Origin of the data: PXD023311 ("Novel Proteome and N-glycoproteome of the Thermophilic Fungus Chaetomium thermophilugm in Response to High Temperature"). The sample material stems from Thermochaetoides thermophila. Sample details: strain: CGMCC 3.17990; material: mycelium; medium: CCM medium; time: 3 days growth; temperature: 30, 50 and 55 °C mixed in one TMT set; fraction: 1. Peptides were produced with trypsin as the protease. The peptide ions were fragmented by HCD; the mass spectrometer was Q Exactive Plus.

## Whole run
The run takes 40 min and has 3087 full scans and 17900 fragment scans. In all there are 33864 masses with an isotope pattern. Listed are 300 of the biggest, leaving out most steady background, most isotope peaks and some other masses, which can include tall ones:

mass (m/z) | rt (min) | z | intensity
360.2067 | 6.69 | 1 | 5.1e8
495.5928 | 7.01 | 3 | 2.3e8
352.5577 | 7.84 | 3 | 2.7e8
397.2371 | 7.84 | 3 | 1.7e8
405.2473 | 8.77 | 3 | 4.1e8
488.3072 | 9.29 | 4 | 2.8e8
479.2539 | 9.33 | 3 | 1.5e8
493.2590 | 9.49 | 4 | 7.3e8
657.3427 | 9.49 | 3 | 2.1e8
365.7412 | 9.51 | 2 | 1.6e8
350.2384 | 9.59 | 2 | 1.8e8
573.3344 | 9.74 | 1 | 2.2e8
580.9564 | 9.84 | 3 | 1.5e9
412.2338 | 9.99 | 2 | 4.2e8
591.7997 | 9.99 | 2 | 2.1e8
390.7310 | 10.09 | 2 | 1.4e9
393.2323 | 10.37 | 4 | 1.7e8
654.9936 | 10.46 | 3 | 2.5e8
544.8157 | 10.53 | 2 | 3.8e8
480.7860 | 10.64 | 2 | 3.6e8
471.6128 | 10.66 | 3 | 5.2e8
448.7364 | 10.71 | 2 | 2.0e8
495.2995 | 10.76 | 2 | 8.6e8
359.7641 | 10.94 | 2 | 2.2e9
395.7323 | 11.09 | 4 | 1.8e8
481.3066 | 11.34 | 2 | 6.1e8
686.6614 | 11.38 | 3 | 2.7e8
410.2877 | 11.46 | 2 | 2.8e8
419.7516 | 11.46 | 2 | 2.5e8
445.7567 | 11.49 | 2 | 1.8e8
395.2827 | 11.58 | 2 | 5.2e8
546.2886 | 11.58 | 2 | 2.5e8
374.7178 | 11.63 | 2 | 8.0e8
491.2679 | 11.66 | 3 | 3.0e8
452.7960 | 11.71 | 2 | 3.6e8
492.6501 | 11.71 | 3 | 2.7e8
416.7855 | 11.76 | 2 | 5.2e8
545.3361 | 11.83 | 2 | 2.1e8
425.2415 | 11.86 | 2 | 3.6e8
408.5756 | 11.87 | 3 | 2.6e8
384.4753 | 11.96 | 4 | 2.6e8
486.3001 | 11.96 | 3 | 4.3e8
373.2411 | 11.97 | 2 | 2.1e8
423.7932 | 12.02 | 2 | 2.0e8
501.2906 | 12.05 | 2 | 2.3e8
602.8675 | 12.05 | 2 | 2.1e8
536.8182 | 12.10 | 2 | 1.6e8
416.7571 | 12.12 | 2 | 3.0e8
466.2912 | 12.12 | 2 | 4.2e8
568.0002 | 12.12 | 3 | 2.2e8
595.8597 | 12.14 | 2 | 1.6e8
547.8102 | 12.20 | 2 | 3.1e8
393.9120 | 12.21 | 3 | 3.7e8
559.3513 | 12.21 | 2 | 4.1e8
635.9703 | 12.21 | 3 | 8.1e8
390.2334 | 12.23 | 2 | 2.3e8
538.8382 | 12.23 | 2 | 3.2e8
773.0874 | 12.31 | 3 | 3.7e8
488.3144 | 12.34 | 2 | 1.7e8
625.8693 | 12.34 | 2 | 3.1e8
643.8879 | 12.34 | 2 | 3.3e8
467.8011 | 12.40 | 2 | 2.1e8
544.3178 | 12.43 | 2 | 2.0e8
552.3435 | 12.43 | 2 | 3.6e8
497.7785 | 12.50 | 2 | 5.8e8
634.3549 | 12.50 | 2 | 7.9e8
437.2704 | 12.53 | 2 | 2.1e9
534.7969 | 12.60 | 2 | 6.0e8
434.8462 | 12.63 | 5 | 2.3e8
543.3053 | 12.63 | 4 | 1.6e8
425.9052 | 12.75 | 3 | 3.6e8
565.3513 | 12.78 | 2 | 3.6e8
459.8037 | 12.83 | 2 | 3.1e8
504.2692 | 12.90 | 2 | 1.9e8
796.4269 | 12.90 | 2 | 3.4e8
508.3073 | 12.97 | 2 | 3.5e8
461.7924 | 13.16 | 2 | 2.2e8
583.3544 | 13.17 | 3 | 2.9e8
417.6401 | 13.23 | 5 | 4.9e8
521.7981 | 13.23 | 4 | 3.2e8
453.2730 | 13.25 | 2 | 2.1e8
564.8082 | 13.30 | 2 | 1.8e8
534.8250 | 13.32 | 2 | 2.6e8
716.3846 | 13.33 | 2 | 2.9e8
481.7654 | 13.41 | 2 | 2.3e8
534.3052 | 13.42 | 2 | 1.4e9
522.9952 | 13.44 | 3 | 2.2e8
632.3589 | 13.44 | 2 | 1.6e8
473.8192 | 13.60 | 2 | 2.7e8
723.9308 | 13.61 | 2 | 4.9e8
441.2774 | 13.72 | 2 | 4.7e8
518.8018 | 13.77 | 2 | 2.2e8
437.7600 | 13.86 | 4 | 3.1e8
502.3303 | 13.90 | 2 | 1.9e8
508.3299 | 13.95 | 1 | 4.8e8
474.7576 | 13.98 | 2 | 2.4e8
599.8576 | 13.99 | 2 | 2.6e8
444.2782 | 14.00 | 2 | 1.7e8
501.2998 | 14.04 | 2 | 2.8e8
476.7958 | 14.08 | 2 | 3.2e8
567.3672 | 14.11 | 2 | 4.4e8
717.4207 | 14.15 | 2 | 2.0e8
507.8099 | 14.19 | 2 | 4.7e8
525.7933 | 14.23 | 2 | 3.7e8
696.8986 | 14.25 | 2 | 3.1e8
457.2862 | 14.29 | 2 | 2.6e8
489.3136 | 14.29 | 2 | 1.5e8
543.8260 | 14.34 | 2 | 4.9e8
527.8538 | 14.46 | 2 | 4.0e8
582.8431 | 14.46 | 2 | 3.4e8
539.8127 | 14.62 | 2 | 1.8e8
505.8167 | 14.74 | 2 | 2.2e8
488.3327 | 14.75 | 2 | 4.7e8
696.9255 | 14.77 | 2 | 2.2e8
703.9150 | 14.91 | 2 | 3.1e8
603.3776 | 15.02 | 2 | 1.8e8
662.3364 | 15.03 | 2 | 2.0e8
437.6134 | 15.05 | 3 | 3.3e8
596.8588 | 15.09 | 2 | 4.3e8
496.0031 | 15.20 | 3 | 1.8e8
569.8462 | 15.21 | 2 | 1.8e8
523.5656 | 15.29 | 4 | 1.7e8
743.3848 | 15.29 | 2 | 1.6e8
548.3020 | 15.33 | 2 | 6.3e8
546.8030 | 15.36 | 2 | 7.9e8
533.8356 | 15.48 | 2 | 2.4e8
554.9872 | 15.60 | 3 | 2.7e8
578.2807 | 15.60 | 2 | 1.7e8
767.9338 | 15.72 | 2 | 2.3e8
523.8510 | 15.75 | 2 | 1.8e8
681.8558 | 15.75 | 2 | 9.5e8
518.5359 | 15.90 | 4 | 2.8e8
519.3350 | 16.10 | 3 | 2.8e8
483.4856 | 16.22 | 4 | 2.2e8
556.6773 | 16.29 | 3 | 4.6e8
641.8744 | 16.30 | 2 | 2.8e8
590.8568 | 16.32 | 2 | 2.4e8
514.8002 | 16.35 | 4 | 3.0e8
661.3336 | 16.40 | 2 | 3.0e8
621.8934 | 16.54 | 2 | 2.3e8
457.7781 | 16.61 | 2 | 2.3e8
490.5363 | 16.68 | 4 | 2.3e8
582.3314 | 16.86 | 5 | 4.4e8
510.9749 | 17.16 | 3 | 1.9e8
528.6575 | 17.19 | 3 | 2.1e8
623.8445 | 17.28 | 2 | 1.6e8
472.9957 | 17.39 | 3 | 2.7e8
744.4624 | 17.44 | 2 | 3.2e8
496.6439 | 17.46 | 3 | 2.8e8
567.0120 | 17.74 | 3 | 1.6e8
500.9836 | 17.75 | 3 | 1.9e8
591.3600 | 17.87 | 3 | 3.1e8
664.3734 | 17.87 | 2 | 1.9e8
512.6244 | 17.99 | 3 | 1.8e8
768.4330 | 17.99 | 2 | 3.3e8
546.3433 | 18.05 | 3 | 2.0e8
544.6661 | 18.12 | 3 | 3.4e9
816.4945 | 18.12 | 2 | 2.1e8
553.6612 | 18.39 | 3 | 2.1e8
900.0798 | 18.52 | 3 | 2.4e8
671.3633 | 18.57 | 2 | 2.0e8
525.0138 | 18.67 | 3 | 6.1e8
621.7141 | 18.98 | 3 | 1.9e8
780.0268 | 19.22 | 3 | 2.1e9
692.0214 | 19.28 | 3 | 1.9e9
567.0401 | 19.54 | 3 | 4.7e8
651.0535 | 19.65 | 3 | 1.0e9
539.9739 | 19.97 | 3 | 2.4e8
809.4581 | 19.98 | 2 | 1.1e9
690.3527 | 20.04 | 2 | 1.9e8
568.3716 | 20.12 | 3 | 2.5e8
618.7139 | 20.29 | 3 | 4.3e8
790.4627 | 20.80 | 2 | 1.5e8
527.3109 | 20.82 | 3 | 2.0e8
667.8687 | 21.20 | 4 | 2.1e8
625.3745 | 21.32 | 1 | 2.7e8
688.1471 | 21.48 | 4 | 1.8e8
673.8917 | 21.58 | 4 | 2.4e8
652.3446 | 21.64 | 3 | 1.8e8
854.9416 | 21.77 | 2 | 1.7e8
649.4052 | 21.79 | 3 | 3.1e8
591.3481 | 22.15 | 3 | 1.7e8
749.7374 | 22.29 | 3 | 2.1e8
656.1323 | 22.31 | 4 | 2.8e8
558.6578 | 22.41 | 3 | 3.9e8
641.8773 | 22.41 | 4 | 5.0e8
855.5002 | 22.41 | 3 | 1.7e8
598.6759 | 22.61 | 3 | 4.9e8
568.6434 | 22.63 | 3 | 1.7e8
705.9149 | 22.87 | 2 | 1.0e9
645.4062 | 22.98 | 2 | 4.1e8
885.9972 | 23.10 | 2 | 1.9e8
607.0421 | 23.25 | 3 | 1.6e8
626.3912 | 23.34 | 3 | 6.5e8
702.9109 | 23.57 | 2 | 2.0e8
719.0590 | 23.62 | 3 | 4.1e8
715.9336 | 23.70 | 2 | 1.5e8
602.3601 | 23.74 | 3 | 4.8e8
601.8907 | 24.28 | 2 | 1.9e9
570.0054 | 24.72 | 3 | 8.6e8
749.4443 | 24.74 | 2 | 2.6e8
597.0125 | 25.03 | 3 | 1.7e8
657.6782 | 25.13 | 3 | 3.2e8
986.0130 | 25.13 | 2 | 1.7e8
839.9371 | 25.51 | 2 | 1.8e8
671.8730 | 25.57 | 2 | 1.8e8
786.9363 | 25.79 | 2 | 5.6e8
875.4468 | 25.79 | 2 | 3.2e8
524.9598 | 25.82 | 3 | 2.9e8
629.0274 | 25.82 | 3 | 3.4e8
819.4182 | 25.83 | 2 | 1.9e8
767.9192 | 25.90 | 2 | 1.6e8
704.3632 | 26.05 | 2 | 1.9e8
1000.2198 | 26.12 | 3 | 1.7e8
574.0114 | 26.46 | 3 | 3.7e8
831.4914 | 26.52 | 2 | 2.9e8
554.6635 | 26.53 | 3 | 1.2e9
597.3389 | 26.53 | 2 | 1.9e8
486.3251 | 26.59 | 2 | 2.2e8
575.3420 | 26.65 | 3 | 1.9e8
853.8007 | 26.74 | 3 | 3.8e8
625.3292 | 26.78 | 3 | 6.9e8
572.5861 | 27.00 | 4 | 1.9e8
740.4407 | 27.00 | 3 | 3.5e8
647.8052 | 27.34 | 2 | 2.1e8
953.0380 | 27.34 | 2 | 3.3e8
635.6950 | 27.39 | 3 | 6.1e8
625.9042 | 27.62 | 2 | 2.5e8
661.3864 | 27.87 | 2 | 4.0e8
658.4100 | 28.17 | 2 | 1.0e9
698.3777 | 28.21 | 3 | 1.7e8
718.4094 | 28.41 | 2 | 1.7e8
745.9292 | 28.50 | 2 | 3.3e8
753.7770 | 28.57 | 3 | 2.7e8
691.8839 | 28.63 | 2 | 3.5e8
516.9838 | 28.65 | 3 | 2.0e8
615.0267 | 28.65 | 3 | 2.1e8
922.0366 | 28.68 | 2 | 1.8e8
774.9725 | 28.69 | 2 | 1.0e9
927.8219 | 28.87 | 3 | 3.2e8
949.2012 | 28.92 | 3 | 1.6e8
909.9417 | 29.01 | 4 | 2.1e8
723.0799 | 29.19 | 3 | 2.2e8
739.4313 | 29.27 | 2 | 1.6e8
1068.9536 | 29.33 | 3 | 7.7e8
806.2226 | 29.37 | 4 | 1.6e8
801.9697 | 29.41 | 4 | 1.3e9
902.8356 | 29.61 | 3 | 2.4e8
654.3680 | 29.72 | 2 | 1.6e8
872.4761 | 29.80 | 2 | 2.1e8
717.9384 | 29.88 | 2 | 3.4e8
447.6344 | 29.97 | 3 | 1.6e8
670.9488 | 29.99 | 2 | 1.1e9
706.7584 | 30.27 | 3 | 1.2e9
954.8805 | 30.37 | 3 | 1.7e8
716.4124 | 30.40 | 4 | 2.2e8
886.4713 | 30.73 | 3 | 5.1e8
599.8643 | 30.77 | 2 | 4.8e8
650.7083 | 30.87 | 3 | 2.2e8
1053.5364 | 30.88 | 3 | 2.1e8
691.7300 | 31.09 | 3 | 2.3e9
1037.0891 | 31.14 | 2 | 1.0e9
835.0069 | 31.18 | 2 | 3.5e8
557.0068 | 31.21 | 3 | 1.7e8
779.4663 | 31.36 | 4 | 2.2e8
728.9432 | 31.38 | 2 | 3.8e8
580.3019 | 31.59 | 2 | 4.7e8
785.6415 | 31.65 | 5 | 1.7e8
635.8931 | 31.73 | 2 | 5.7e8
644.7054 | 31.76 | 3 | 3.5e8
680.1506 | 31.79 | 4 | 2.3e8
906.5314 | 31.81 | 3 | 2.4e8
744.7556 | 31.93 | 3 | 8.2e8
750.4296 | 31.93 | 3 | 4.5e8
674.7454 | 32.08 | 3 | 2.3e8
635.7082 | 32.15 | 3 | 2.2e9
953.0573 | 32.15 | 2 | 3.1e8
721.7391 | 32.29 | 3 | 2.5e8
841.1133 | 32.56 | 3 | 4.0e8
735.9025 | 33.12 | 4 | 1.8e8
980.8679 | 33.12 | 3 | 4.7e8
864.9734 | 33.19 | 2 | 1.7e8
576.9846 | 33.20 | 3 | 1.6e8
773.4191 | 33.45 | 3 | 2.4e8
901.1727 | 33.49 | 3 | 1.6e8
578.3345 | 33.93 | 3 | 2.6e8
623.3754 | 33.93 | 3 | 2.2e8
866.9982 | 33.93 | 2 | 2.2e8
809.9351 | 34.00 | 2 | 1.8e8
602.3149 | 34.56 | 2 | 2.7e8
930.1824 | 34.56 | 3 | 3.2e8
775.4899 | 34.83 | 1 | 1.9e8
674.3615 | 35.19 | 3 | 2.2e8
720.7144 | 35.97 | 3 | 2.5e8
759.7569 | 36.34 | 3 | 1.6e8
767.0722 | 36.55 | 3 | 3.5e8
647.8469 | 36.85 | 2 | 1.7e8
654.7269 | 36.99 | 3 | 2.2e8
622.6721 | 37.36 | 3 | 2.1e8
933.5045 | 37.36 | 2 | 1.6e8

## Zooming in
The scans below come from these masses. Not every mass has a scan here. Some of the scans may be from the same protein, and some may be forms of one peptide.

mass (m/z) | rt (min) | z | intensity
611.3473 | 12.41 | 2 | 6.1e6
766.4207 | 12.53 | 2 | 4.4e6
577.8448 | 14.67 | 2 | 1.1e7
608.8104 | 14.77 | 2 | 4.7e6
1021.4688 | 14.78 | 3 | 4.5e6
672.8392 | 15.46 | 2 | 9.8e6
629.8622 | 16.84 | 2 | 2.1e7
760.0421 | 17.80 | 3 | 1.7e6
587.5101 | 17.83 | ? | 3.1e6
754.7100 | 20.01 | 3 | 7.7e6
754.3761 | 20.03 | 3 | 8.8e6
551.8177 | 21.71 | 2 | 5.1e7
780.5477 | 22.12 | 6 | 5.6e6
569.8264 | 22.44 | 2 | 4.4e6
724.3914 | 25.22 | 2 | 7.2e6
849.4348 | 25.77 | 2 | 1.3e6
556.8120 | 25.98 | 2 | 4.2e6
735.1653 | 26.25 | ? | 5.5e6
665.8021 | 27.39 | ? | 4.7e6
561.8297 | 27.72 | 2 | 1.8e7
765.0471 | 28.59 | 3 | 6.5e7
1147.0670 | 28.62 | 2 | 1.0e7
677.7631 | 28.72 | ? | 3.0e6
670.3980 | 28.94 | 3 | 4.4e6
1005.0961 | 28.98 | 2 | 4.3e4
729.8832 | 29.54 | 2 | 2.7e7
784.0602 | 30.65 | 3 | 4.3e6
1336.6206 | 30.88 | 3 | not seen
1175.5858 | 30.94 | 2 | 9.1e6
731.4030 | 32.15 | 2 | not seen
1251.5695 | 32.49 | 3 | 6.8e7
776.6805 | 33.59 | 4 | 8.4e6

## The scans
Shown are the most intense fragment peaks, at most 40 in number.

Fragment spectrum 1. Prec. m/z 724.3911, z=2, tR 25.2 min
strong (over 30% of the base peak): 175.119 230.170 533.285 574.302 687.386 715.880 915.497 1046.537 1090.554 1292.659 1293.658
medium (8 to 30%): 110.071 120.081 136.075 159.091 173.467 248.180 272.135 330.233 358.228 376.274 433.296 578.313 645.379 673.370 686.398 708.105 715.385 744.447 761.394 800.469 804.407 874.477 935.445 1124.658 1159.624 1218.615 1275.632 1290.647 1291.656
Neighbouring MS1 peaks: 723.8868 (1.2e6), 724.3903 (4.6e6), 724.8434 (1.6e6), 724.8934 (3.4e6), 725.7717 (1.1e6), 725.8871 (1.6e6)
Rank 1: [TMT6plex]-QSELIDMINR - 99%
Source protein: von Willebrand domain-containing protein (CTHT_0003900, G0RZR5, Chaetomium thermophilum)
Fragment ions: y1 (175.12) | tag ion (230.17) | y2-17 (272.14) | a1 (330.23) | b1 (358.23) | y4 (533.29) | b3 (574.30) | b4 (687.39) | p-18^2 (715.39) | p-17^2 (715.88) | y6 (761.39) | b5 (800.47) | y7 (874.48) | b6 (915.50) | b7 (1046.54) | y9 (1090.55) | b8 (1159.62)

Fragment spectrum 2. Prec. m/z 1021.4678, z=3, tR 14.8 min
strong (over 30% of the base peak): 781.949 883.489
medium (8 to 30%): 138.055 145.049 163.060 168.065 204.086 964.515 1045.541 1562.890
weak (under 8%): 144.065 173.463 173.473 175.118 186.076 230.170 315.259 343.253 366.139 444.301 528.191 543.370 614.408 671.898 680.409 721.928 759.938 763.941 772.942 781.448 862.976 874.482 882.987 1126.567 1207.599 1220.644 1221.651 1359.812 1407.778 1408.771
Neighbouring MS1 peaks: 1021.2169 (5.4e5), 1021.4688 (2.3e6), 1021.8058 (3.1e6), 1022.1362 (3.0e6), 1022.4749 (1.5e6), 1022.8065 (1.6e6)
Rank 1: [TMT6plex]-ITVAAN[Glycan:HexNAc2Hex8]TTIAR - 90%
Source protein: Glyoxal oxidase-like protein (CTHT_0053960, G0SBL0, Chaetomium thermophilum)
Fragment ions: HexNAc fragment oxonium (138.06) | HexNAc fragment oxonium (144.07) | HexNAc-2H2O oxonium (168.07) | y1 (175.12) | HexNAc-H2O oxonium (186.08) | HexNAc oxonium (204.09) | tag ion (230.17) | a1 (315.26) | b1 (343.25) | HexHexNAc oxonium (366.14) | b2 (444.30) | Hex2HexNAc oxonium (528.19) | b3 (543.37) | b4 (614.41) | Y0^2 (680.41) | Y1^2 (781.95) | Y2^2 (883.49) | Y3^2 (964.52) | Y4^2 (1045.54) | Y5^2 (1126.57) | Y0 (1359.81) | Y1 (1562.89)

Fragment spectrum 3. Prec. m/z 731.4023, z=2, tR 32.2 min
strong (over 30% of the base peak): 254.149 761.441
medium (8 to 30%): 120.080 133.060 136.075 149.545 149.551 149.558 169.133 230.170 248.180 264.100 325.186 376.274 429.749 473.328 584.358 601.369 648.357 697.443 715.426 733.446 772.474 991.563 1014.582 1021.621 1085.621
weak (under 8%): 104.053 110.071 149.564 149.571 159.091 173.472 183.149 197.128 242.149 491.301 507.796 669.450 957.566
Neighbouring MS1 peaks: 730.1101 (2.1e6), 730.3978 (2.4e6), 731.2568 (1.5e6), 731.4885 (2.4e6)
Rank 1: [TMT6plex]-M[Oxidation]TLGLPVGAIMN - 99%
Source protein: 60S ribosomal protein l23-like protein (CTHT_0074440, G0SI44, Chaetomium thermophilum)
Fragment ions: Imm-M (104.05) | y1 (133.06) | tag ion (230.17) | int(GAI) (242.15) | int(PVG) (254.15) | y2 (264.10) | int(PVGA) (325.19) | b4-64 (584.36) | b4 (648.36) | b5-64 (697.44) | a5 (733.45) | b5 (761.44) | b7 (957.57) | b8 (1014.58) | b9-64 (1021.62) | b9 (1085.62)

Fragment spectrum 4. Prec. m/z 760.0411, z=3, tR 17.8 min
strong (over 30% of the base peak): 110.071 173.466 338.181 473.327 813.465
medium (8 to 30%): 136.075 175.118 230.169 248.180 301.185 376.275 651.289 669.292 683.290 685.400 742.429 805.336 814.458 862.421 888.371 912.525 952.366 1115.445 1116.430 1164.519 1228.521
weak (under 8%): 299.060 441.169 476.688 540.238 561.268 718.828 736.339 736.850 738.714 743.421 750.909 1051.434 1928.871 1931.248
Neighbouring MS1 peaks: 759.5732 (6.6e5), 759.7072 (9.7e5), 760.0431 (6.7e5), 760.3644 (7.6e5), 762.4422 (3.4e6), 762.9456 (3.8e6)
Rank 1: [TMT6plex]-ESDEDM[Oxidation]YLHVAGPDPK[TMT6plex] via the M+1 peak - 99%
Source protein: K Homology domain-containing protein (CTHT_0008720, G0S047, Chaetomium thermophilum)
Fragment ions: Imm-H (110.07) | Imm-Y (136.08) | tag ion (230.17) | y1 (376.28) | y2 (473.33) | b3 (561.27) | b9^2 (683.29) | y4 (685.40) | y5 (742.43) | b5 (805.34) | y6 (813.47) | b6-64 (888.37) | y7 (912.53) | b6 (952.37) | b7-64 (1051.43) | b7 (1115.45) | b8-64 (1164.52) | b8 (1228.52)

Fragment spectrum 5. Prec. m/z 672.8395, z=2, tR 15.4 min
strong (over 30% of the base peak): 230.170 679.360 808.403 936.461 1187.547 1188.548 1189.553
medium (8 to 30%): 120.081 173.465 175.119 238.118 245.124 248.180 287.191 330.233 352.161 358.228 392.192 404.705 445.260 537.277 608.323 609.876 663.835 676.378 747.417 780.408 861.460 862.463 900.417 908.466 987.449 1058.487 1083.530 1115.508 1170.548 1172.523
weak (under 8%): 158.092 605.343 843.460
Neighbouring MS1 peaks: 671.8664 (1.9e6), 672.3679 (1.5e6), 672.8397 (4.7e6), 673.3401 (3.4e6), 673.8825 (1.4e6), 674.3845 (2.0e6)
Rank 1: [TMT6plex]-GASYAEQFSR - 99%
Source protein: Bys1 family protein (CTHT_0027570, G0S763, Chaetomium thermophilum)
Fragment ions: Imm-F (120.08) | y1-17 (158.09) | y1 (175.12) | tag ion (230.17) | y2-17 (245.12) | b1 (287.19) | a2 (330.23) | b2 (358.23) | y3-17 (392.19) | b3 (445.26) | y4 (537.28) | b4 (608.32) | p-18^2 (663.84) | b5 (679.36) | a6 (780.41) | b6 (808.40) | y7 (900.42) | a7 (908.47) | b7 (936.46) | y8 (987.45) | y9 (1058.49) | b8 (1083.53)

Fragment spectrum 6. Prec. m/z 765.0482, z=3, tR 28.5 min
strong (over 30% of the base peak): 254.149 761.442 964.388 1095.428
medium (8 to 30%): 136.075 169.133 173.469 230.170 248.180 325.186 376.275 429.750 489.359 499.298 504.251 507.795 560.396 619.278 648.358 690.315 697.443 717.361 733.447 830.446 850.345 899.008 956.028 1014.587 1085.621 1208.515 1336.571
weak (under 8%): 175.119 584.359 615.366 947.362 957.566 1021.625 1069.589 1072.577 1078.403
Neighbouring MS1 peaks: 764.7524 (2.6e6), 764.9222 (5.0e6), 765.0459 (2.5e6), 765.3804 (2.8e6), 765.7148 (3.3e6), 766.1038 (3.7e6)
Relative to scan 3, this peptide measures about 831.33 Da heavier. Shared peaks include that scan's b4, b5, b7, b8 and b9. Shifted by that mass: that scan's y1 to 964.39 (y9 here), y2 to 1095.43 (y10 here).
Rank 1: [TMT6plex]-M[Oxidation]TLGLPVGAIMNC[Carbamidomethyl]ADNSGAR - 99%
Source protein: 60S ribosomal protein l23-like protein (CTHT_0074440, G0SI44, Chaetomium thermophilum)
Fragment ions: y1 (175.12) | tag ion (230.17) | int(PVG) (254.15) | int(PVGA) (325.19) | y5 (504.25) | b4-64 (584.36) | y6 (619.28) | b4 (648.36) | y7 (690.32) | b5-64 (697.44) | a5 (733.45) | b5 (761.44) | y8 (850.35) | y9-17 (947.36) | b7 (957.57) | y9 (964.39) | b8 (1014.59) | b9-64 (1021.63) | y10-17 (1078.40) | b9 (1085.62) | y10 (1095.43) | y11 (1208.52) | y13 (1336.57)

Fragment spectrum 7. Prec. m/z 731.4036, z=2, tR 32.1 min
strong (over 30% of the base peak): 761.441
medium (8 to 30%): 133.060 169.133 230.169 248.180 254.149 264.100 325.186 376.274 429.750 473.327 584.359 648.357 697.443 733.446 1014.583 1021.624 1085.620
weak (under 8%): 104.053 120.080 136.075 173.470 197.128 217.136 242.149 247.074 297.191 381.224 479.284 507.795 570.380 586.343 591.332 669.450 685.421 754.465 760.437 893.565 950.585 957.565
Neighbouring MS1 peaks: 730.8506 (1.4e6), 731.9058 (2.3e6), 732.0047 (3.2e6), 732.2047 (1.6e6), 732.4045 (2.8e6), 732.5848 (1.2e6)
The same precursor as scan 3 and at about the same time. Shared peaks include that scan's b4, b5, b7, b8, b9, y1 and y2.
Rank 1: [TMT6plex]-M[Oxidation]TLGLPVGAIMN - 99%
Source protein: 60S ribosomal protein l23-like protein (CTHT_0074440, G0SI44, Chaetomium thermophilum)
Fragment ions: Imm-M (104.05) | y1 (133.06) | int(PV-28) (169.13) | int(PV) (197.13) | tag ion (230.17) | int(GAI) (242.15) | y2-17 (247.07) | int(PVG) (254.15) | y2 (264.10) | int(PVGA) (325.19) | b4-64 (584.36) | b3 (591.33) | b4 (648.36) | b5-64 (697.44) | a5 (733.45) | b5 (761.44) | b7-64 (893.57) | b8-64 (950.59) | b7 (957.57) | b8 (1014.58) | b9-64 (1021.62) | b9 (1085.62)

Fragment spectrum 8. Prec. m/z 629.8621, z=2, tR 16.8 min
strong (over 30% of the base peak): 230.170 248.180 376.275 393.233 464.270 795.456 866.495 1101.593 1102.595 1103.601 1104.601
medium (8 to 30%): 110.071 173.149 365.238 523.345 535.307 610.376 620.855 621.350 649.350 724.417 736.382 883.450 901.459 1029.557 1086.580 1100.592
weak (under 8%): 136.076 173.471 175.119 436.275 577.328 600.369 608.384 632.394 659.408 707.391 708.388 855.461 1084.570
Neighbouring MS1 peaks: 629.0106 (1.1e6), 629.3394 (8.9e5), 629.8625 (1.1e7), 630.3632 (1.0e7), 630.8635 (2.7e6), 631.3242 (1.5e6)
Rank 1: [TMT6plex]-YAANSFK[TMT6plex] - 99%
Source protein: Translation initiation factor RLI1 (RLI1, G0SEV9, Chaetomium thermophilum)
Fragment ions: Imm-Y (136.08) | tag ion (230.17) | a1 (365.24) | y1 (376.28) | b1 (393.23) | a2 (436.28) | b2 (464.27) | y2 (523.35) | b3 (535.31) | y3 (610.38) | p-18^2 (620.86) | p-17^2 (621.35) | b4 (649.35) | y4-17 (707.39) | a5 (708.39) | y4 (724.42) | b5 (736.38) | y5 (795.46) | a6 (855.46) | y6 (866.50) | b6 (883.45)

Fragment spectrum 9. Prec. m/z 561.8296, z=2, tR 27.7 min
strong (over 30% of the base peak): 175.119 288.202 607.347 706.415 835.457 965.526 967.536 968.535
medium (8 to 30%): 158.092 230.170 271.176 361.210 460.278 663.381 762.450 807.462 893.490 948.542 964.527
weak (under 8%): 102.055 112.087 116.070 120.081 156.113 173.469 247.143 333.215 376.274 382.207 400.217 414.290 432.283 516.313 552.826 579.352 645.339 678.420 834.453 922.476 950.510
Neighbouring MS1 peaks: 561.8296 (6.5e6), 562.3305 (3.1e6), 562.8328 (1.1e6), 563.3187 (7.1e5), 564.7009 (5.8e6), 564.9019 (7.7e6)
Rank 1: [TMT6plex]-MVFVELR - 99%
Source protein: Probable aspartate--tRNA ligase, cytoplasmic (CTHT_0014660, G0S1S7, Chaetomium thermophilum)
Fragment ions: Imm-E (102.06) | Imm-R-17 (112.09) | Imm-F (120.08) | y1-17 (158.09) | y1 (175.12) | tag ion (230.17) | int(VF) (247.14) | y2-17 (271.18) | y2 (288.20) | a1 (333.22) | b1 (361.21) | y3-17 (400.22) | a2 (432.28) | b2 (460.28) | y4 (516.31) | p-18^2 (552.83) | a3 (579.35) | b3 (607.35) | y5 (663.38) | a4 (678.42) | b4 (706.42) | y6 (762.45) | a5 (807.46) | b5 (835.46) | b6 (948.54)

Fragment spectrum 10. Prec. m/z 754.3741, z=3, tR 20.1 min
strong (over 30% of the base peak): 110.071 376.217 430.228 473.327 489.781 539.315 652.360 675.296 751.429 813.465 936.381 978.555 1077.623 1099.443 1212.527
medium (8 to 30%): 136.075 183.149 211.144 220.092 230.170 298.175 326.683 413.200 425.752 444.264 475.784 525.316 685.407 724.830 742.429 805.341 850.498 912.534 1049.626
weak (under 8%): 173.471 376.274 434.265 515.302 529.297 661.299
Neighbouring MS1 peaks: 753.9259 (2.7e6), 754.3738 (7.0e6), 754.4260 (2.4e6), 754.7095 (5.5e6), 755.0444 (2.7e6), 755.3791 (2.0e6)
Rank 1: [TMT6plex]-ESDEDMYLHVAGPDPK[TMT6plex] - 99%
Source protein: K Homology domain-containing protein (CTHT_0008720, G0S047, Chaetomium thermophilum)
Fragment ions: Imm-H (110.07) | Imm-Y (136.08) | tag ion (230.17) | y1 (376.27) | y2 (473.33) | b9^2 (675.30) | y4 (685.41) | b10^2 (724.83) | y5 (742.43) | b5 (805.34) | y6 (813.47) | y7 (912.53) | b6 (936.38) | b7 (1099.44) | b8 (1212.53)

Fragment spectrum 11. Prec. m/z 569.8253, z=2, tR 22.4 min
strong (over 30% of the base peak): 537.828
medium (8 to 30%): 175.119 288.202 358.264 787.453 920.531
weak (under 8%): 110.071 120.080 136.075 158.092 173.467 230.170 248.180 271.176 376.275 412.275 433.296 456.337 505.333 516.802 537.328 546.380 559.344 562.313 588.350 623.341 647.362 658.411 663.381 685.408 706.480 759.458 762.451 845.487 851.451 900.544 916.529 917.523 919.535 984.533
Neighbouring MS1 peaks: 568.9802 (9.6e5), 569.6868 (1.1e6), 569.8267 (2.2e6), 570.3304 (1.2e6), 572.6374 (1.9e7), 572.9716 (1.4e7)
Compared with scan 9, this peptide measures about 15.99 Da heavier. Shared peaks include that scan's y1, y2, y5 and y6. Moved by the same mass: that scan's b3 to 623.34, b5 to 851.45.
Rank 1: [TMT6plex]-M[Oxidation]VFVELR - 99%
Source protein: Probable aspartate--tRNA ligase, cytoplasmic (CTHT_0014660, G0S1S7, Chaetomium thermophilum)
Fragment ions: Imm-F (120.08) | y1-17 (158.09) | y1 (175.12) | tag ion (230.17) | y2-17 (271.18) | y2 (288.20) | b2-64 (412.28) | p-64^2 (537.83) | b3-64 (559.34) | b3 (623.34) | b4-64 (658.41) | y5 (663.38) | y6 (762.45) | b5-64 (787.45) | b5 (851.45)

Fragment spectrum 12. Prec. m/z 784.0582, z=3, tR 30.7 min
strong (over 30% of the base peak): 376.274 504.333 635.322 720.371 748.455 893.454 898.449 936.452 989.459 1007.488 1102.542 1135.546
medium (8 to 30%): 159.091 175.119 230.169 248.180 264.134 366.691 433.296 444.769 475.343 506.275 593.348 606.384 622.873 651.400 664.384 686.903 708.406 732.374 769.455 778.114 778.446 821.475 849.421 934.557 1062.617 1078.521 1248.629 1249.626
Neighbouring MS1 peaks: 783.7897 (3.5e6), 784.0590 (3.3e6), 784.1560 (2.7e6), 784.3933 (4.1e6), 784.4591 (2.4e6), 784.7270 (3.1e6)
Rank 1: [TMT6plex]-EFEPPC[Carbamidomethyl]LIGAASEGGANVFR - 99%
Source protein: Probable aspartate--tRNA ligase, cytoplasmic (CTHT_0014660, G0S1S7, Chaetomium thermophilum)
Fragment ions: y1 (175.12) | tag ion (230.17) | b2 (506.28) | b3 (635.32) | y7 (720.37) | b4 (732.37) | y8 (849.42) | y9 (936.45) | b6 (989.46) | y10 (1007.49) | y11 (1078.52) | b7 (1102.54) | y12 (1135.55) | y13 (1248.63)

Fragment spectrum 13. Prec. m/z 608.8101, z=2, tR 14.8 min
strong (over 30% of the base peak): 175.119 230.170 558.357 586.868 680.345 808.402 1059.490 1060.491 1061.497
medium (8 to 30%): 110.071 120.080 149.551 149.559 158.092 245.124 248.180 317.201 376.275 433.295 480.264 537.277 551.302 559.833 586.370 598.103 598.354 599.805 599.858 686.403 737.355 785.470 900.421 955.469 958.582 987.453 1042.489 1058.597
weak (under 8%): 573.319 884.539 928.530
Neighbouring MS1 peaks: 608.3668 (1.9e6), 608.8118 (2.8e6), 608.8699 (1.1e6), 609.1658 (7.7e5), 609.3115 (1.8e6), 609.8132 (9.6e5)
Relative to scan 5, the neutral mass is about 128.06 Da lighter. Shared peaks include scan 5's y1, y4 and y7. Moved by the same mass: that scan's b3 to 317.20 (b1 here), b4 to 480.26 (b2 here), b5 to 551.30 (b3 here), b6 to 680.35 (b4 here), b7 to 808.40 (b5 here).
Rank 1: [TMT6plex]-SYAEQFSR - 99%
Source protein: Bys1 family protein (CTHT_0027570, G0S763, Chaetomium thermophilum)
Fragment ions: Imm-F (120.08) | y1-17 (158.09) | y1 (175.12) | tag ion (230.17) | y2-17 (245.12) | b1 (317.20) | b2 (480.26) | y4 (537.28) | b3 (551.30) | p-18^2 (599.81) | b4 (680.35) | y6 (737.36) | b5 (808.40) | y7 (900.42) | b6 (955.47)

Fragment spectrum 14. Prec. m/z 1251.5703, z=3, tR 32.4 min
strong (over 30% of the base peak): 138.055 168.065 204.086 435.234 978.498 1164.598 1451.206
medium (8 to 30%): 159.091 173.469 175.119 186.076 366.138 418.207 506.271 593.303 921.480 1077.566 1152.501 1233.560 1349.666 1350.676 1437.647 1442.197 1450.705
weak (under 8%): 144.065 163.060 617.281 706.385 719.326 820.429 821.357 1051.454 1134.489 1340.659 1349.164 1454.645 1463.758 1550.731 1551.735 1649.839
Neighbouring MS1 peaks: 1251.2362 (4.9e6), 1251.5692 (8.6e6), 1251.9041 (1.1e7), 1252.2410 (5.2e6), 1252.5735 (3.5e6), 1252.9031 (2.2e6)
Rank 1: [TMT6plex]-NNC[Carbamidomethyl]TETVWLWSVGTNISAPYR plus an N-glycan near 1054 Da; its composition is open, taking the precursor as the M+1 isotope peak - 90%
Source protein: Bys1 family protein (CTHT_0027570, G0S763, Chaetomium thermophilum)
Fragment ions: HexNAc fragment oxonium (138.06) | HexNAc fragment oxonium (144.07) | Imm-W (159.09) | HexNAc-2H2O oxonium (168.07) | y1 (175.12) | HexNAc-H2O oxonium (186.08) | HexNAc oxonium (204.09) | HexHexNAc oxonium (366.14) | y3-17 (418.21) | y3 (435.23) | y4 (506.27) | y5 (593.30) | y6 (706.39) | b4 (719.33) | y7 (820.43) | y8 (921.48) | y9 (978.50) | y10 (1077.57) | y11 (1164.60) | Y0^2 (1349.16) | Y0^2 13C (1349.67) | y12 (1350.68) | Y1^2 (1450.71) | Y1^2 13C (1451.21) | y13 (1463.76) | y14 (1649.84)

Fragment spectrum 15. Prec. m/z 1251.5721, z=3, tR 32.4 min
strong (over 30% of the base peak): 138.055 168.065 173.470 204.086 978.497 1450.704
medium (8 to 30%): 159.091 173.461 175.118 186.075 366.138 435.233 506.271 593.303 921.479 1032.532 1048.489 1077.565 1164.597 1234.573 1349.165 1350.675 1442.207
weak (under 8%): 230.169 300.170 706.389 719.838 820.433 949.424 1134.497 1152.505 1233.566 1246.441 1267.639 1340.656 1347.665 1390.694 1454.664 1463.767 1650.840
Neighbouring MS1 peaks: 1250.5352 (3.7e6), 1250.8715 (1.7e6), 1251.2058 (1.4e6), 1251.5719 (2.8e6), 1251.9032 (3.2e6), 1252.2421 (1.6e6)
Rank 1: unassigned

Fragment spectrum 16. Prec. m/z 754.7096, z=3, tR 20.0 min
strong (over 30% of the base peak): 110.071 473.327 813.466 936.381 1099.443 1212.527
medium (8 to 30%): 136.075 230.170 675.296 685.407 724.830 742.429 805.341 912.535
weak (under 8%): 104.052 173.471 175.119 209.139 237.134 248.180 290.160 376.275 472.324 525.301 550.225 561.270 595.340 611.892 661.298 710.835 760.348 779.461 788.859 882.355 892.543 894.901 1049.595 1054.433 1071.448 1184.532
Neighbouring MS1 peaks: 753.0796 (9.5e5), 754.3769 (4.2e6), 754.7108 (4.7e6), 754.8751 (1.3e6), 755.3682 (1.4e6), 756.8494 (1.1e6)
Rank 1: [TMT6plex]-ESDEDMYLHVAGPDPK[TMT6plex] via the M+1 peak - 99%
Source protein: K Homology domain-containing protein (CTHT_0008720, G0S047, Chaetomium thermophilum)
Fragment ions: Imm-M (104.05) | Imm-H (110.07) | Imm-Y (136.08) | int(HV-28) (209.14) | tag ion (230.17) | int(HV) (237.13) | y1 (376.28) | y2 (473.33) | y8^2 (525.30) | b3 (561.27) | b9^2 (675.30) | y4 (685.41) | b10^2 (724.83) | y5 (742.43) | b11^2 (760.35) | b12^2 (788.86) | b5 (805.34) | y6 (813.47) | b14^2 (894.90) | y7 (912.54) | b6 (936.38) | y8 (1049.60) | a7 (1071.45) | b7 (1099.44) | a8 (1184.53) | b8 (1212.53)

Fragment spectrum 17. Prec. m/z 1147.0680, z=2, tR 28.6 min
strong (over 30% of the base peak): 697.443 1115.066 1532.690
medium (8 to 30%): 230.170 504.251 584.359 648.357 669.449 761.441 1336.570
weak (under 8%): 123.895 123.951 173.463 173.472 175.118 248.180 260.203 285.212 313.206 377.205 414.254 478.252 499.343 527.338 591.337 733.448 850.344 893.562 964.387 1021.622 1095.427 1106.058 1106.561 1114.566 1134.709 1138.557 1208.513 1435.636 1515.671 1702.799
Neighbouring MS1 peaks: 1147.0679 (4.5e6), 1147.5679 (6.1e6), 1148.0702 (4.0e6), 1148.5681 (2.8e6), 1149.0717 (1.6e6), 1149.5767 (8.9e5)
The same neutral mass as scan 6, at another charge and at about the same time. The peaks in common include scan 6's b5, y1, y5, y8, y9, y10, y11 and y13.
Rank 1: [TMT6plex]-M[Oxidation]TLGLPVGAIMNC[Carbamidomethyl]ADNSGAR - 99%
Source protein: 60S ribosomal protein l23-like protein (CTHT_0074440, G0SI44, Chaetomium thermophilum)
Fragment ions: y1 (175.12) | tag ion (230.17) | b1 (377.21) | b2-64 (414.25) | b2 (478.25) | y5 (504.25) | b3-64 (527.34) | b4-64 (584.36) | b3 (591.34) | b4 (648.36) | b5-64 (697.44) | a5 (733.45) | b5 (761.44) | y8 (850.34) | b7-64 (893.56) | y9 (964.39) | b9-64 (1021.62) | y10 (1095.43) | p-64^2 (1115.07) | b10-64 (1134.71) | p-17^2 (1138.56) | y11 (1208.51) | y13 (1336.57) | y14 (1435.64) | y15-17 (1515.67) | y15 (1532.69) | y17 (1702.80)

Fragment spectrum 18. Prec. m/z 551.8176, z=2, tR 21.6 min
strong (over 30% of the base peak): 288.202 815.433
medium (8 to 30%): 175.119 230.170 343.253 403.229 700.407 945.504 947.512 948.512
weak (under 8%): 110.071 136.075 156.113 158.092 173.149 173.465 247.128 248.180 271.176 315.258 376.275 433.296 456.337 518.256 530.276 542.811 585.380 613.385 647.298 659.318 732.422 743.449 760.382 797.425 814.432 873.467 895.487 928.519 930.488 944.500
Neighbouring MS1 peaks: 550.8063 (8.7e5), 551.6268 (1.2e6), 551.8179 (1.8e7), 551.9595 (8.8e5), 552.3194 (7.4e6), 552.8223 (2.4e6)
Rank 1: [TMT6plex]-ILEDDLR - 99%
Source protein: Translation initiation factor RLI1 (RLI1, G0SEV9, Chaetomium thermophilum)
Fragment ions: y1-17 (158.09) | y1 (175.12) | tag ion (230.17) | y2-17 (271.18) | y2 (288.20) | a1 (315.26) | b1 (343.25) | y3 (403.23) | b2 (456.34) | y4 (518.26) | p-18^2 (542.81) | b3 (585.38) | y5 (647.30) | b4 (700.41) | y6 (760.38) | b5-18 (797.43) | b5 (815.43) | b6 (928.52)

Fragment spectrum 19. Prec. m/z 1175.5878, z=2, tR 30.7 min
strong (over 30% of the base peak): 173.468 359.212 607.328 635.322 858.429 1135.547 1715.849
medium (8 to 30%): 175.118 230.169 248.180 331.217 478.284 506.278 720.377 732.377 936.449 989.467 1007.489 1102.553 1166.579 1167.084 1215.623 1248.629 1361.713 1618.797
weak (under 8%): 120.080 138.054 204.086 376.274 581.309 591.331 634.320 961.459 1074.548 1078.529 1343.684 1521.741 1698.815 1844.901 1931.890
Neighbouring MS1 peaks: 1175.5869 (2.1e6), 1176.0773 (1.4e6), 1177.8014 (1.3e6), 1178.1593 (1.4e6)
The same neutral mass as scan 12, at another charge and at about the same time. The peaks in common include scan 12's b4, y1, y7, y9, y10, y11, y12 and y13.
Rank 1: [TMT6plex]-EFEPPC[Carbamidomethyl]LIGAASEGGANVFR - 99%
Source protein: Probable aspartate--tRNA ligase, cytoplasmic (CTHT_0014660, G0S1S7, Chaetomium thermophilum)
Fragment ions: Imm-F (120.08) | y1 (175.12) | tag ion (230.17) | a1 (331.22) | b1 (359.21) | a2 (478.28) | b2 (506.28) | int(PPC[Carbamidomethyl]LI) (581.31) | a3 (607.33) | b3 (635.32) | y7 (720.38) | b4 (732.38) | y17^2 (858.43) | y9 (936.45) | y10 (1007.49) | y11 (1078.53) | y12 (1135.55) | p-18^2 (1166.58) | p-18^2 13C (1167.08) | b8 (1215.62) | y13 (1248.63) | b10 (1343.68) | y14 (1361.71) | y15 (1521.74) | y16 (1618.80) | y17-17 (1698.82) | y17 (1715.85) | y18 (1844.90)

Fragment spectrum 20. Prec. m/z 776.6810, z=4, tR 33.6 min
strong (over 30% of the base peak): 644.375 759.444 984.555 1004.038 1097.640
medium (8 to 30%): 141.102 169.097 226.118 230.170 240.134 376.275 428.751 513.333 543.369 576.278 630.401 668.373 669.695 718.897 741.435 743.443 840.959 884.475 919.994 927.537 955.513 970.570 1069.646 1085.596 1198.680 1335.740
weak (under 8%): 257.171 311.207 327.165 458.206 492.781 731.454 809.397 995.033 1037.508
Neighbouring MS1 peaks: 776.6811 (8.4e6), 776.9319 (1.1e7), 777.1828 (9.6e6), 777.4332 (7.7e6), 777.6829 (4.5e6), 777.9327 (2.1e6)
Rank 1: [TMT6plex]-LSISEPAGIPAASMLTHLDNIVMHK[TMT6plex] - 99%
Source protein: Probable aspartate--tRNA ligase, cytoplasmic (CTHT_0014660, G0S1S7, Chaetomium thermophilum)
Fragment ions: int(PA-28) (141.10) | int(PA) (169.10) | int(PAG) (226.12) | tag ion (230.17) | int(PAA) (240.13) | y2^2 (257.17) | int(PAAS) (327.17) | y1 (376.28) | int(PAASM) (458.21) | y2 (513.33) | b3 (543.37) | b4 (630.40) | y3 (644.38) | y9^2 (668.37) | y16^3 (669.70) | y10^2 (718.90) | a5 (731.45) | b5-18 (741.44) | y4 (743.44) | b5 (759.44) | y12^2 (840.96) | y13^2 (884.48) | y14^2 (919.99) | b7 (927.54) | y15^2 (955.51) | y6 (970.57) | b8 (984.56) | y16-18^2 (995.03) | y16^2 (1004.04) | a9 (1069.65) | y7 (1085.60) | b9 (1097.64) | y8 (1198.68) | y9 (1335.74)

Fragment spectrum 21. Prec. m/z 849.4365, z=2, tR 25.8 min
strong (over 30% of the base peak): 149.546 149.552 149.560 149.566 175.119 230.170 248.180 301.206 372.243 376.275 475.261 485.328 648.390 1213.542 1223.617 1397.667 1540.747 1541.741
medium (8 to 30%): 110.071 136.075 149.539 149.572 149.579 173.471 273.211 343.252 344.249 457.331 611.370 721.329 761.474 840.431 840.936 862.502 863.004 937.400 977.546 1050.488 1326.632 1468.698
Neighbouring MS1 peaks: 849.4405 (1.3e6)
Rank 1: [TMT6plex]-AALYLSEMDATGAR - 99%
Source protein: Glucanase (CTHT_0045780, G0S9G3, Chaetomium thermophilum)
Fragment ions: Imm-Y (136.08) | y1 (175.12) | tag ion (230.17) | a1 (273.21) | b1 (301.21) | a2 (344.25) | b2 (372.24) | a3 (457.33) | y5 (475.26) | b3 (485.33) | b4 (648.39) | y7 (721.33) | b5 (761.47) | p-18^2 (840.43) | p-18^2 13C (840.94) | y9 (937.40) | b7 (977.55) | y10 (1050.49) | y11 (1213.54) | b9 (1223.62) | y12 (1326.63) | y13 (1397.67)

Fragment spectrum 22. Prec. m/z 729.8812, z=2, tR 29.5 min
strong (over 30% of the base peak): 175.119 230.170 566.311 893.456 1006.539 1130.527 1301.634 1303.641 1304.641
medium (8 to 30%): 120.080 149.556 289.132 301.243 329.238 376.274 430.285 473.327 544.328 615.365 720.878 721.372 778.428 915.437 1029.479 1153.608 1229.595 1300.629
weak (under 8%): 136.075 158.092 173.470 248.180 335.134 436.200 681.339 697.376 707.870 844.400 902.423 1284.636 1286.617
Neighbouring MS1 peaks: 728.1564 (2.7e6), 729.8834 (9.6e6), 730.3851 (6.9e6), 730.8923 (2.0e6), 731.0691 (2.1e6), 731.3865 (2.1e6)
Rank 1: [TMT6plex]-VTNAYDLFMR - 99%
Source protein: Probable aspartate--tRNA ligase, cytoplasmic (CTHT_0014660, G0S1S7, Chaetomium thermophilum)
Fragment ions: Imm-F (120.08) | Imm-Y (136.08) | y1-17 (158.09) | y1 (175.12) | tag ion (230.17) | y2-17 (289.13) | a1 (301.24) | b1 (329.24) | b2 (430.29) | y3-17 (436.20) | b3 (544.33) | y4 (566.31) | b4 (615.37) | y5 (681.34) | p-18^2 (720.88) | p-17^2 (721.37) | b5 (778.43) | y6 (844.40) | b6 (893.46) | y7 (915.44) | b7 (1006.54) | y8 (1029.48) | y9 (1130.53) | b8 (1153.61) | b9 (1284.64)

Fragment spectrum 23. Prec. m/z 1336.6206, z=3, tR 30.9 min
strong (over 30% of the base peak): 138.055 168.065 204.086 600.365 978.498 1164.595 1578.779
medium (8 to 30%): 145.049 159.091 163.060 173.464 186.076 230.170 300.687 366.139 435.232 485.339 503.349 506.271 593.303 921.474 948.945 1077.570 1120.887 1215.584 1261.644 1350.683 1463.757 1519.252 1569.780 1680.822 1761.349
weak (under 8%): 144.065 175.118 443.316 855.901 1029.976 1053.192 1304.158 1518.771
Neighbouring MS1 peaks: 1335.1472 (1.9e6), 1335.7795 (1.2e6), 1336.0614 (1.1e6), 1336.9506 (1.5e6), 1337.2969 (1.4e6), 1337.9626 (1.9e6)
Rank 1: no peptide assigned

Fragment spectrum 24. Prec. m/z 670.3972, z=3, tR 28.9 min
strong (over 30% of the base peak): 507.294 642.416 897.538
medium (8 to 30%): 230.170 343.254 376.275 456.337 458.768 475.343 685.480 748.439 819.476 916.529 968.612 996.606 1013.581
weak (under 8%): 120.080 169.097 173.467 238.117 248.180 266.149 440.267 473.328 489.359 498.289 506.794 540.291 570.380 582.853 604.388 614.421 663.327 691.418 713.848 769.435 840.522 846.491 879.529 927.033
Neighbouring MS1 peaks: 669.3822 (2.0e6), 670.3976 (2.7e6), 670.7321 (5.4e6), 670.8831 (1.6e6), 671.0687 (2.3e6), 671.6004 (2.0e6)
Rank 1: [TMT6plex]-IIWPTGVPPAGSQ[Deamidated]VK[TMT6plex] - 99%
Source protein: Bys1 family protein (CTHT_0027570, G0S763, Chaetomium thermophilum)
Fragment ions: int(PA) (169.10) | tag ion (230.17) | int(PPA) (266.15) | b1 (343.25) | y1 (376.28) | b2 (456.34) | y7^2 (458.77) | y2 (475.34) | y8-18^2 (498.29) | y8^2 (507.29) | y3 (604.39) | a3 (614.42) | b3 (642.42) | y4 (691.42) | y5 (748.44) | y6 (819.48) | b5 (840.52) | b6-18 (879.53) | b6 (897.54) | y7 (916.53) | a7 (968.61) | b7 (996.61) | y8 (1013.58)

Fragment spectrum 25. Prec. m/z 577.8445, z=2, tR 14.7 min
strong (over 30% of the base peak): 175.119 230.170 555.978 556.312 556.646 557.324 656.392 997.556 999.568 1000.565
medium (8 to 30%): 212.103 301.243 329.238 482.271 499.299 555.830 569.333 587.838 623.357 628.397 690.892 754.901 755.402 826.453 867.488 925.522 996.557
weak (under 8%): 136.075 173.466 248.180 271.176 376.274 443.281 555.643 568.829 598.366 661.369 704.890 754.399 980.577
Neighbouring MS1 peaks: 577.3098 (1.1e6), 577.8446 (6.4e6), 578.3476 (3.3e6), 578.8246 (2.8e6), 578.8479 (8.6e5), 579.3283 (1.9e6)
Rank 1: [TMT6plex]-VNNVPNIR - 99%
Source protein: Actin cytoskeleton-regulatory complex protein PAN1 (CTHT_0023240, G0S4R3, Chaetomium thermophilum)
Fragment ions: y1 (175.12) | tag ion (230.17) | y2-17 (271.18) | a1 (301.24) | b1 (329.24) | b2 (443.28) | y4-17 (482.27) | y4 (499.30) | b3 (557.32) | p-17^2 (569.33) | y5 (598.37) | a4 (628.40) | b4 (656.39) | y7 (826.45) | b6 (867.49) | b7 (980.58)

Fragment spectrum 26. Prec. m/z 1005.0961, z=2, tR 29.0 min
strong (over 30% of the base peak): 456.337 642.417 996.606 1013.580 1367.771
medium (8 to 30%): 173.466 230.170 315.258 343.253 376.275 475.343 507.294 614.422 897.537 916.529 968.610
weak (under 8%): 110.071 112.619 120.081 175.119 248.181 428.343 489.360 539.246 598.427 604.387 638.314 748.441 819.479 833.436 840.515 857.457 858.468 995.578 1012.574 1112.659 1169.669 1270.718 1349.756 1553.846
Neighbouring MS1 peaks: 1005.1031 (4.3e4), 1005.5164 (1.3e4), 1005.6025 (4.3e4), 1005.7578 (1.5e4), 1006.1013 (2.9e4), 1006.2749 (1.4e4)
The same neutral mass as scan 24, in a different charge state and at about the same time. Recurring here: scan 24's y1, y2, y3, y5, y6, y7, y8 and y8^2.
Rank 1: [TMT6plex]-IIWPTGVPPAGSQ[Deamidated]VK[TMT6plex] - 99%
Source protein: Bys1 family protein (CTHT_0027570, G0S763, Chaetomium thermophilum)
Fragment ions: tag ion (230.17) | a1 (315.26) | b1 (343.25) | y1 (376.28) | a2 (428.34) | b2 (456.34) | y2 (475.34) | y8^2 (507.29) | int(PPAGSQ[Deamidated]) (539.25) | y3 (604.39) | a3 (614.42) | b3 (642.42) | y5 (748.44) | y6 (819.48) | b5 (840.52) | b6 (897.54) | y7 (916.53) | a7 (968.61) | y8-18 (995.58) | b7 (996.61) | y8 (1013.58) | y9 (1112.66) | y10 (1169.67) | y11 (1270.72) | y12-18 (1349.76) | y12 (1367.77) | y13 (1553.85)

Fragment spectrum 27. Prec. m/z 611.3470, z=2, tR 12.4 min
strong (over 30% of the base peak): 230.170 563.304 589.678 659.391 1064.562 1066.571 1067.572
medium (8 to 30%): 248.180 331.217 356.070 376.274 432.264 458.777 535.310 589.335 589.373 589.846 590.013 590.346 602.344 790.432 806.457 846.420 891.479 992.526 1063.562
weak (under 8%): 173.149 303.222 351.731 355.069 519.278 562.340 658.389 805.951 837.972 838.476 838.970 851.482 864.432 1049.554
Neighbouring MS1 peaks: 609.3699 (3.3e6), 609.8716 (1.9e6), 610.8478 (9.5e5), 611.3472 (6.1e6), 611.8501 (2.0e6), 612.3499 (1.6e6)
Rank 1: [TMT6plex]-TTMPGEK[TMT6plex] - 99%
Source protein: Actin cytoskeleton-regulatory complex protein PAN1 (CTHT_0023240, G0S4R3, Chaetomium thermophilum)
Fragment ions: tag ion (230.17) | a1 (303.22) | b1 (331.22) | y1 (376.27) | b2 (432.26) | a3 (535.31) | y3 (562.34) | b3 (563.30) | p-18^2 (602.34) | y4 (659.39) | y5 (790.43) | b6 (846.42) | y6 (891.48)

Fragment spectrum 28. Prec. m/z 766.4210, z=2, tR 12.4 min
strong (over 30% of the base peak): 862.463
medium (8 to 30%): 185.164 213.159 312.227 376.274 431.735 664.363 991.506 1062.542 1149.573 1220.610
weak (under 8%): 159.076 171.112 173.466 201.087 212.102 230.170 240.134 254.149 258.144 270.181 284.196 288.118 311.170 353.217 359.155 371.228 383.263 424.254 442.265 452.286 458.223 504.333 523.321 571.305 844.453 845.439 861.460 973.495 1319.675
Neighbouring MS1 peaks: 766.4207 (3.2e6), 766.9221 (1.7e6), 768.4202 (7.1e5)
Rank 1: LVVASAEPTC[Carbamidomethyl]QK[TMT6plex] - 99%
Source protein: Bys1 family protein (CTHT_0027570, G0S763, Chaetomium thermophilum)
Fragment ions: int(AS) (159.08) | int(VA) (171.11) | a2 (185.16) | int(AE) (201.09) | b2 (213.16) | tag ion (230.17) | int(VAS-18) (240.13) | int(VAS) (258.14) | int(VVA) (270.18) | int(SAE) (288.12) | b3 (312.23) | int(ASAE) (359.16) | y1 (376.27) | b4 (383.26) | b5-18 (452.29) | y2 (504.33) | b6-18 (523.32) | y3 (664.36) | y5-18 (844.45) | y5-17 (845.44) | y5 (862.46) | y6-18 (973.50) | y6 (991.51) | y7 (1062.54) | y8 (1149.57) | y9 (1220.61) | y10 (1319.68)

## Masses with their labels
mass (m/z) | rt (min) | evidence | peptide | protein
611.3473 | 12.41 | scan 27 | [TMT6plex]-TTMPGEK[TMT6plex] | Actin cytoskeleton-regulatory complex protein PAN1 (G0S4R3)
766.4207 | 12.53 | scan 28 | LVVASAEPTC[Carbamidomethyl]QK[TMT6plex] | Bys1 family protein (G0S763)
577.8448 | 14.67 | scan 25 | [TMT6plex]-VNNVPNIR | Actin cytoskeleton-regulatory complex protein PAN1 (G0S4R3)
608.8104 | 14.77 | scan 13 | [TMT6plex]-SYAEQFSR | Bys1 family protein (G0S763)
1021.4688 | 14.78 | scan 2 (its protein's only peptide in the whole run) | [TMT6plex]-ITVAAN[Glycan:HexNAc2Hex8]TTIAR | Glyoxal oxidase-like protein (G0SBL0) (rests on one peptide)
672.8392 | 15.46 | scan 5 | [TMT6plex]-GASYAEQFSR | Bys1 family protein (G0S763)
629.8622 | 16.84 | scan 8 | [TMT6plex]-YAANSFK[TMT6plex] | RLI1
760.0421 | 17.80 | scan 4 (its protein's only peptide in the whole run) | [TMT6plex]-ESDEDM[Oxidation]YLHVAGPDPK[TMT6plex] via the M+1 peak | K Homology domain-containing protein (G0S047) (rests on one peptide)
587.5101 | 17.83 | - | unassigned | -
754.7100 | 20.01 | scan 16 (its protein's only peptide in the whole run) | [TMT6plex]-ESDEDMYLHVAGPDPK[TMT6plex] via the M+1 peak | K Homology domain-containing protein (G0S047) (rests on one peptide)
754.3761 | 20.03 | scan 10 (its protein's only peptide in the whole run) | [TMT6plex]-ESDEDMYLHVAGPDPK[TMT6plex] | K Homology domain-containing protein (G0S047) (rests on one peptide)
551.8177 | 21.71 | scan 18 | [TMT6plex]-ILEDDLR | RLI1
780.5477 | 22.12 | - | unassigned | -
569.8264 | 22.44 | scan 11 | [TMT6plex]-M[Oxidation]VFVELR | Probable aspartate--tRNA ligase, cytoplasmic (G0S1S7)
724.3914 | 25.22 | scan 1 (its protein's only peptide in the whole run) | [TMT6plex]-QSELIDMINR | von Willebrand domain-containing protein (G0RZR5) (rests on one peptide)
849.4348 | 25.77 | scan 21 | [TMT6plex]-AALYLSEMDATGAR | Glucanase (G0S9G3)
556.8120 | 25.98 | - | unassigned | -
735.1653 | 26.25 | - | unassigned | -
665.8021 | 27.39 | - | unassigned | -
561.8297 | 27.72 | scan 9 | [TMT6plex]-MVFVELR | Probable aspartate--tRNA ligase, cytoplasmic (G0S1S7)
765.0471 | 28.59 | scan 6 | [TMT6plex]-M[Oxidation]TLGLPVGAIMNC[Carbamidomethyl]ADNSGAR | 60S ribosomal protein l23-like protein (G0SI44)
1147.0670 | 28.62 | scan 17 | [TMT6plex]-M[Oxidation]TLGLPVGAIMNC[Carbamidomethyl]ADNSGAR | 60S ribosomal protein l23-like protein (G0SI44)
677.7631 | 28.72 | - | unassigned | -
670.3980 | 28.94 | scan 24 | [TMT6plex]-IIWPTGVPPAGSQ[Deamidated]VK[TMT6plex] | Bys1 family protein (G0S763)
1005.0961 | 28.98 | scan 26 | [TMT6plex]-IIWPTGVPPAGSQ[Deamidated]VK[TMT6plex] | Bys1 family protein (G0S763)
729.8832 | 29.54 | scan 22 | [TMT6plex]-VTNAYDLFMR | Probable aspartate--tRNA ligase, cytoplasmic (G0S1S7)
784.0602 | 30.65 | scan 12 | [TMT6plex]-EFEPPC[Carbamidomethyl]LIGAASEGGANVFR | Probable aspartate--tRNA ligase, cytoplasmic (G0S1S7)
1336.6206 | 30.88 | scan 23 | unassigned | -
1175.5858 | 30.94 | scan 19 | [TMT6plex]-EFEPPC[Carbamidomethyl]LIGAASEGGANVFR | Probable aspartate--tRNA ligase, cytoplasmic (G0S1S7)
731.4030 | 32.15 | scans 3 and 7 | [TMT6plex]-M[Oxidation]TLGLPVGAIMN | 60S ribosomal protein l23-like protein (G0SI44)
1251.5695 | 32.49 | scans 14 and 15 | [TMT6plex]-NNC[Carbamidomethyl]TETVWLWSVGTNISAPYR with an N-glycan of about 1054 Da, composition not settled, taking the precursor as the M+1 isotope peak | Bys1 family protein (G0S763)
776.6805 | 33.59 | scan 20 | [TMT6plex]-LSISEPAGIPAASMLTHLDNIVMHK[TMT6plex] | Probable aspartate--tRNA ligase, cytoplasmic (G0S1S7)

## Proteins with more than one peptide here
- Scans 3, 6, 7 and 17: 2 peptides of 60S ribosomal protein l23-like protein (CTHT_0074440, G0SI44, Chaetomium thermophilum). These scans cover residues 15-34 of its 139 residues.
- Scans 5, 13, 14, 24, 26 and 28: 5 peptides of Bys1 family protein (CTHT_0027570, G0S763, Chaetomium thermophilum). These scans cover residues 27-47, 51-60 and 114-140 of its 155 residues.
- Scans 8 and 18: 2 peptides of Translation initiation factor RLI1 (RLI1, G0SEV9, Chaetomium thermophilum). These scans cover residues 87-93 and 159-165 of its 611 residues.
- Scans 9, 11, 12, 19, 20 and 22: 4 peptides of Probable aspartate--tRNA ligase, cytoplasmic (CTHT_0014660, G0S1S7, Chaetomium thermophilum). These scans cover residues 140-146, 251-275, 305-324 and 506-515 of its 598 residues.
- Scans 25 and 27: 2 peptides of Actin cytoskeleton-regulatory complex protein PAN1 (CTHT_0023240, G0S4R3, Chaetomium thermophilum). These scans cover residues 163-170 and 194-200 of its 1466 residues.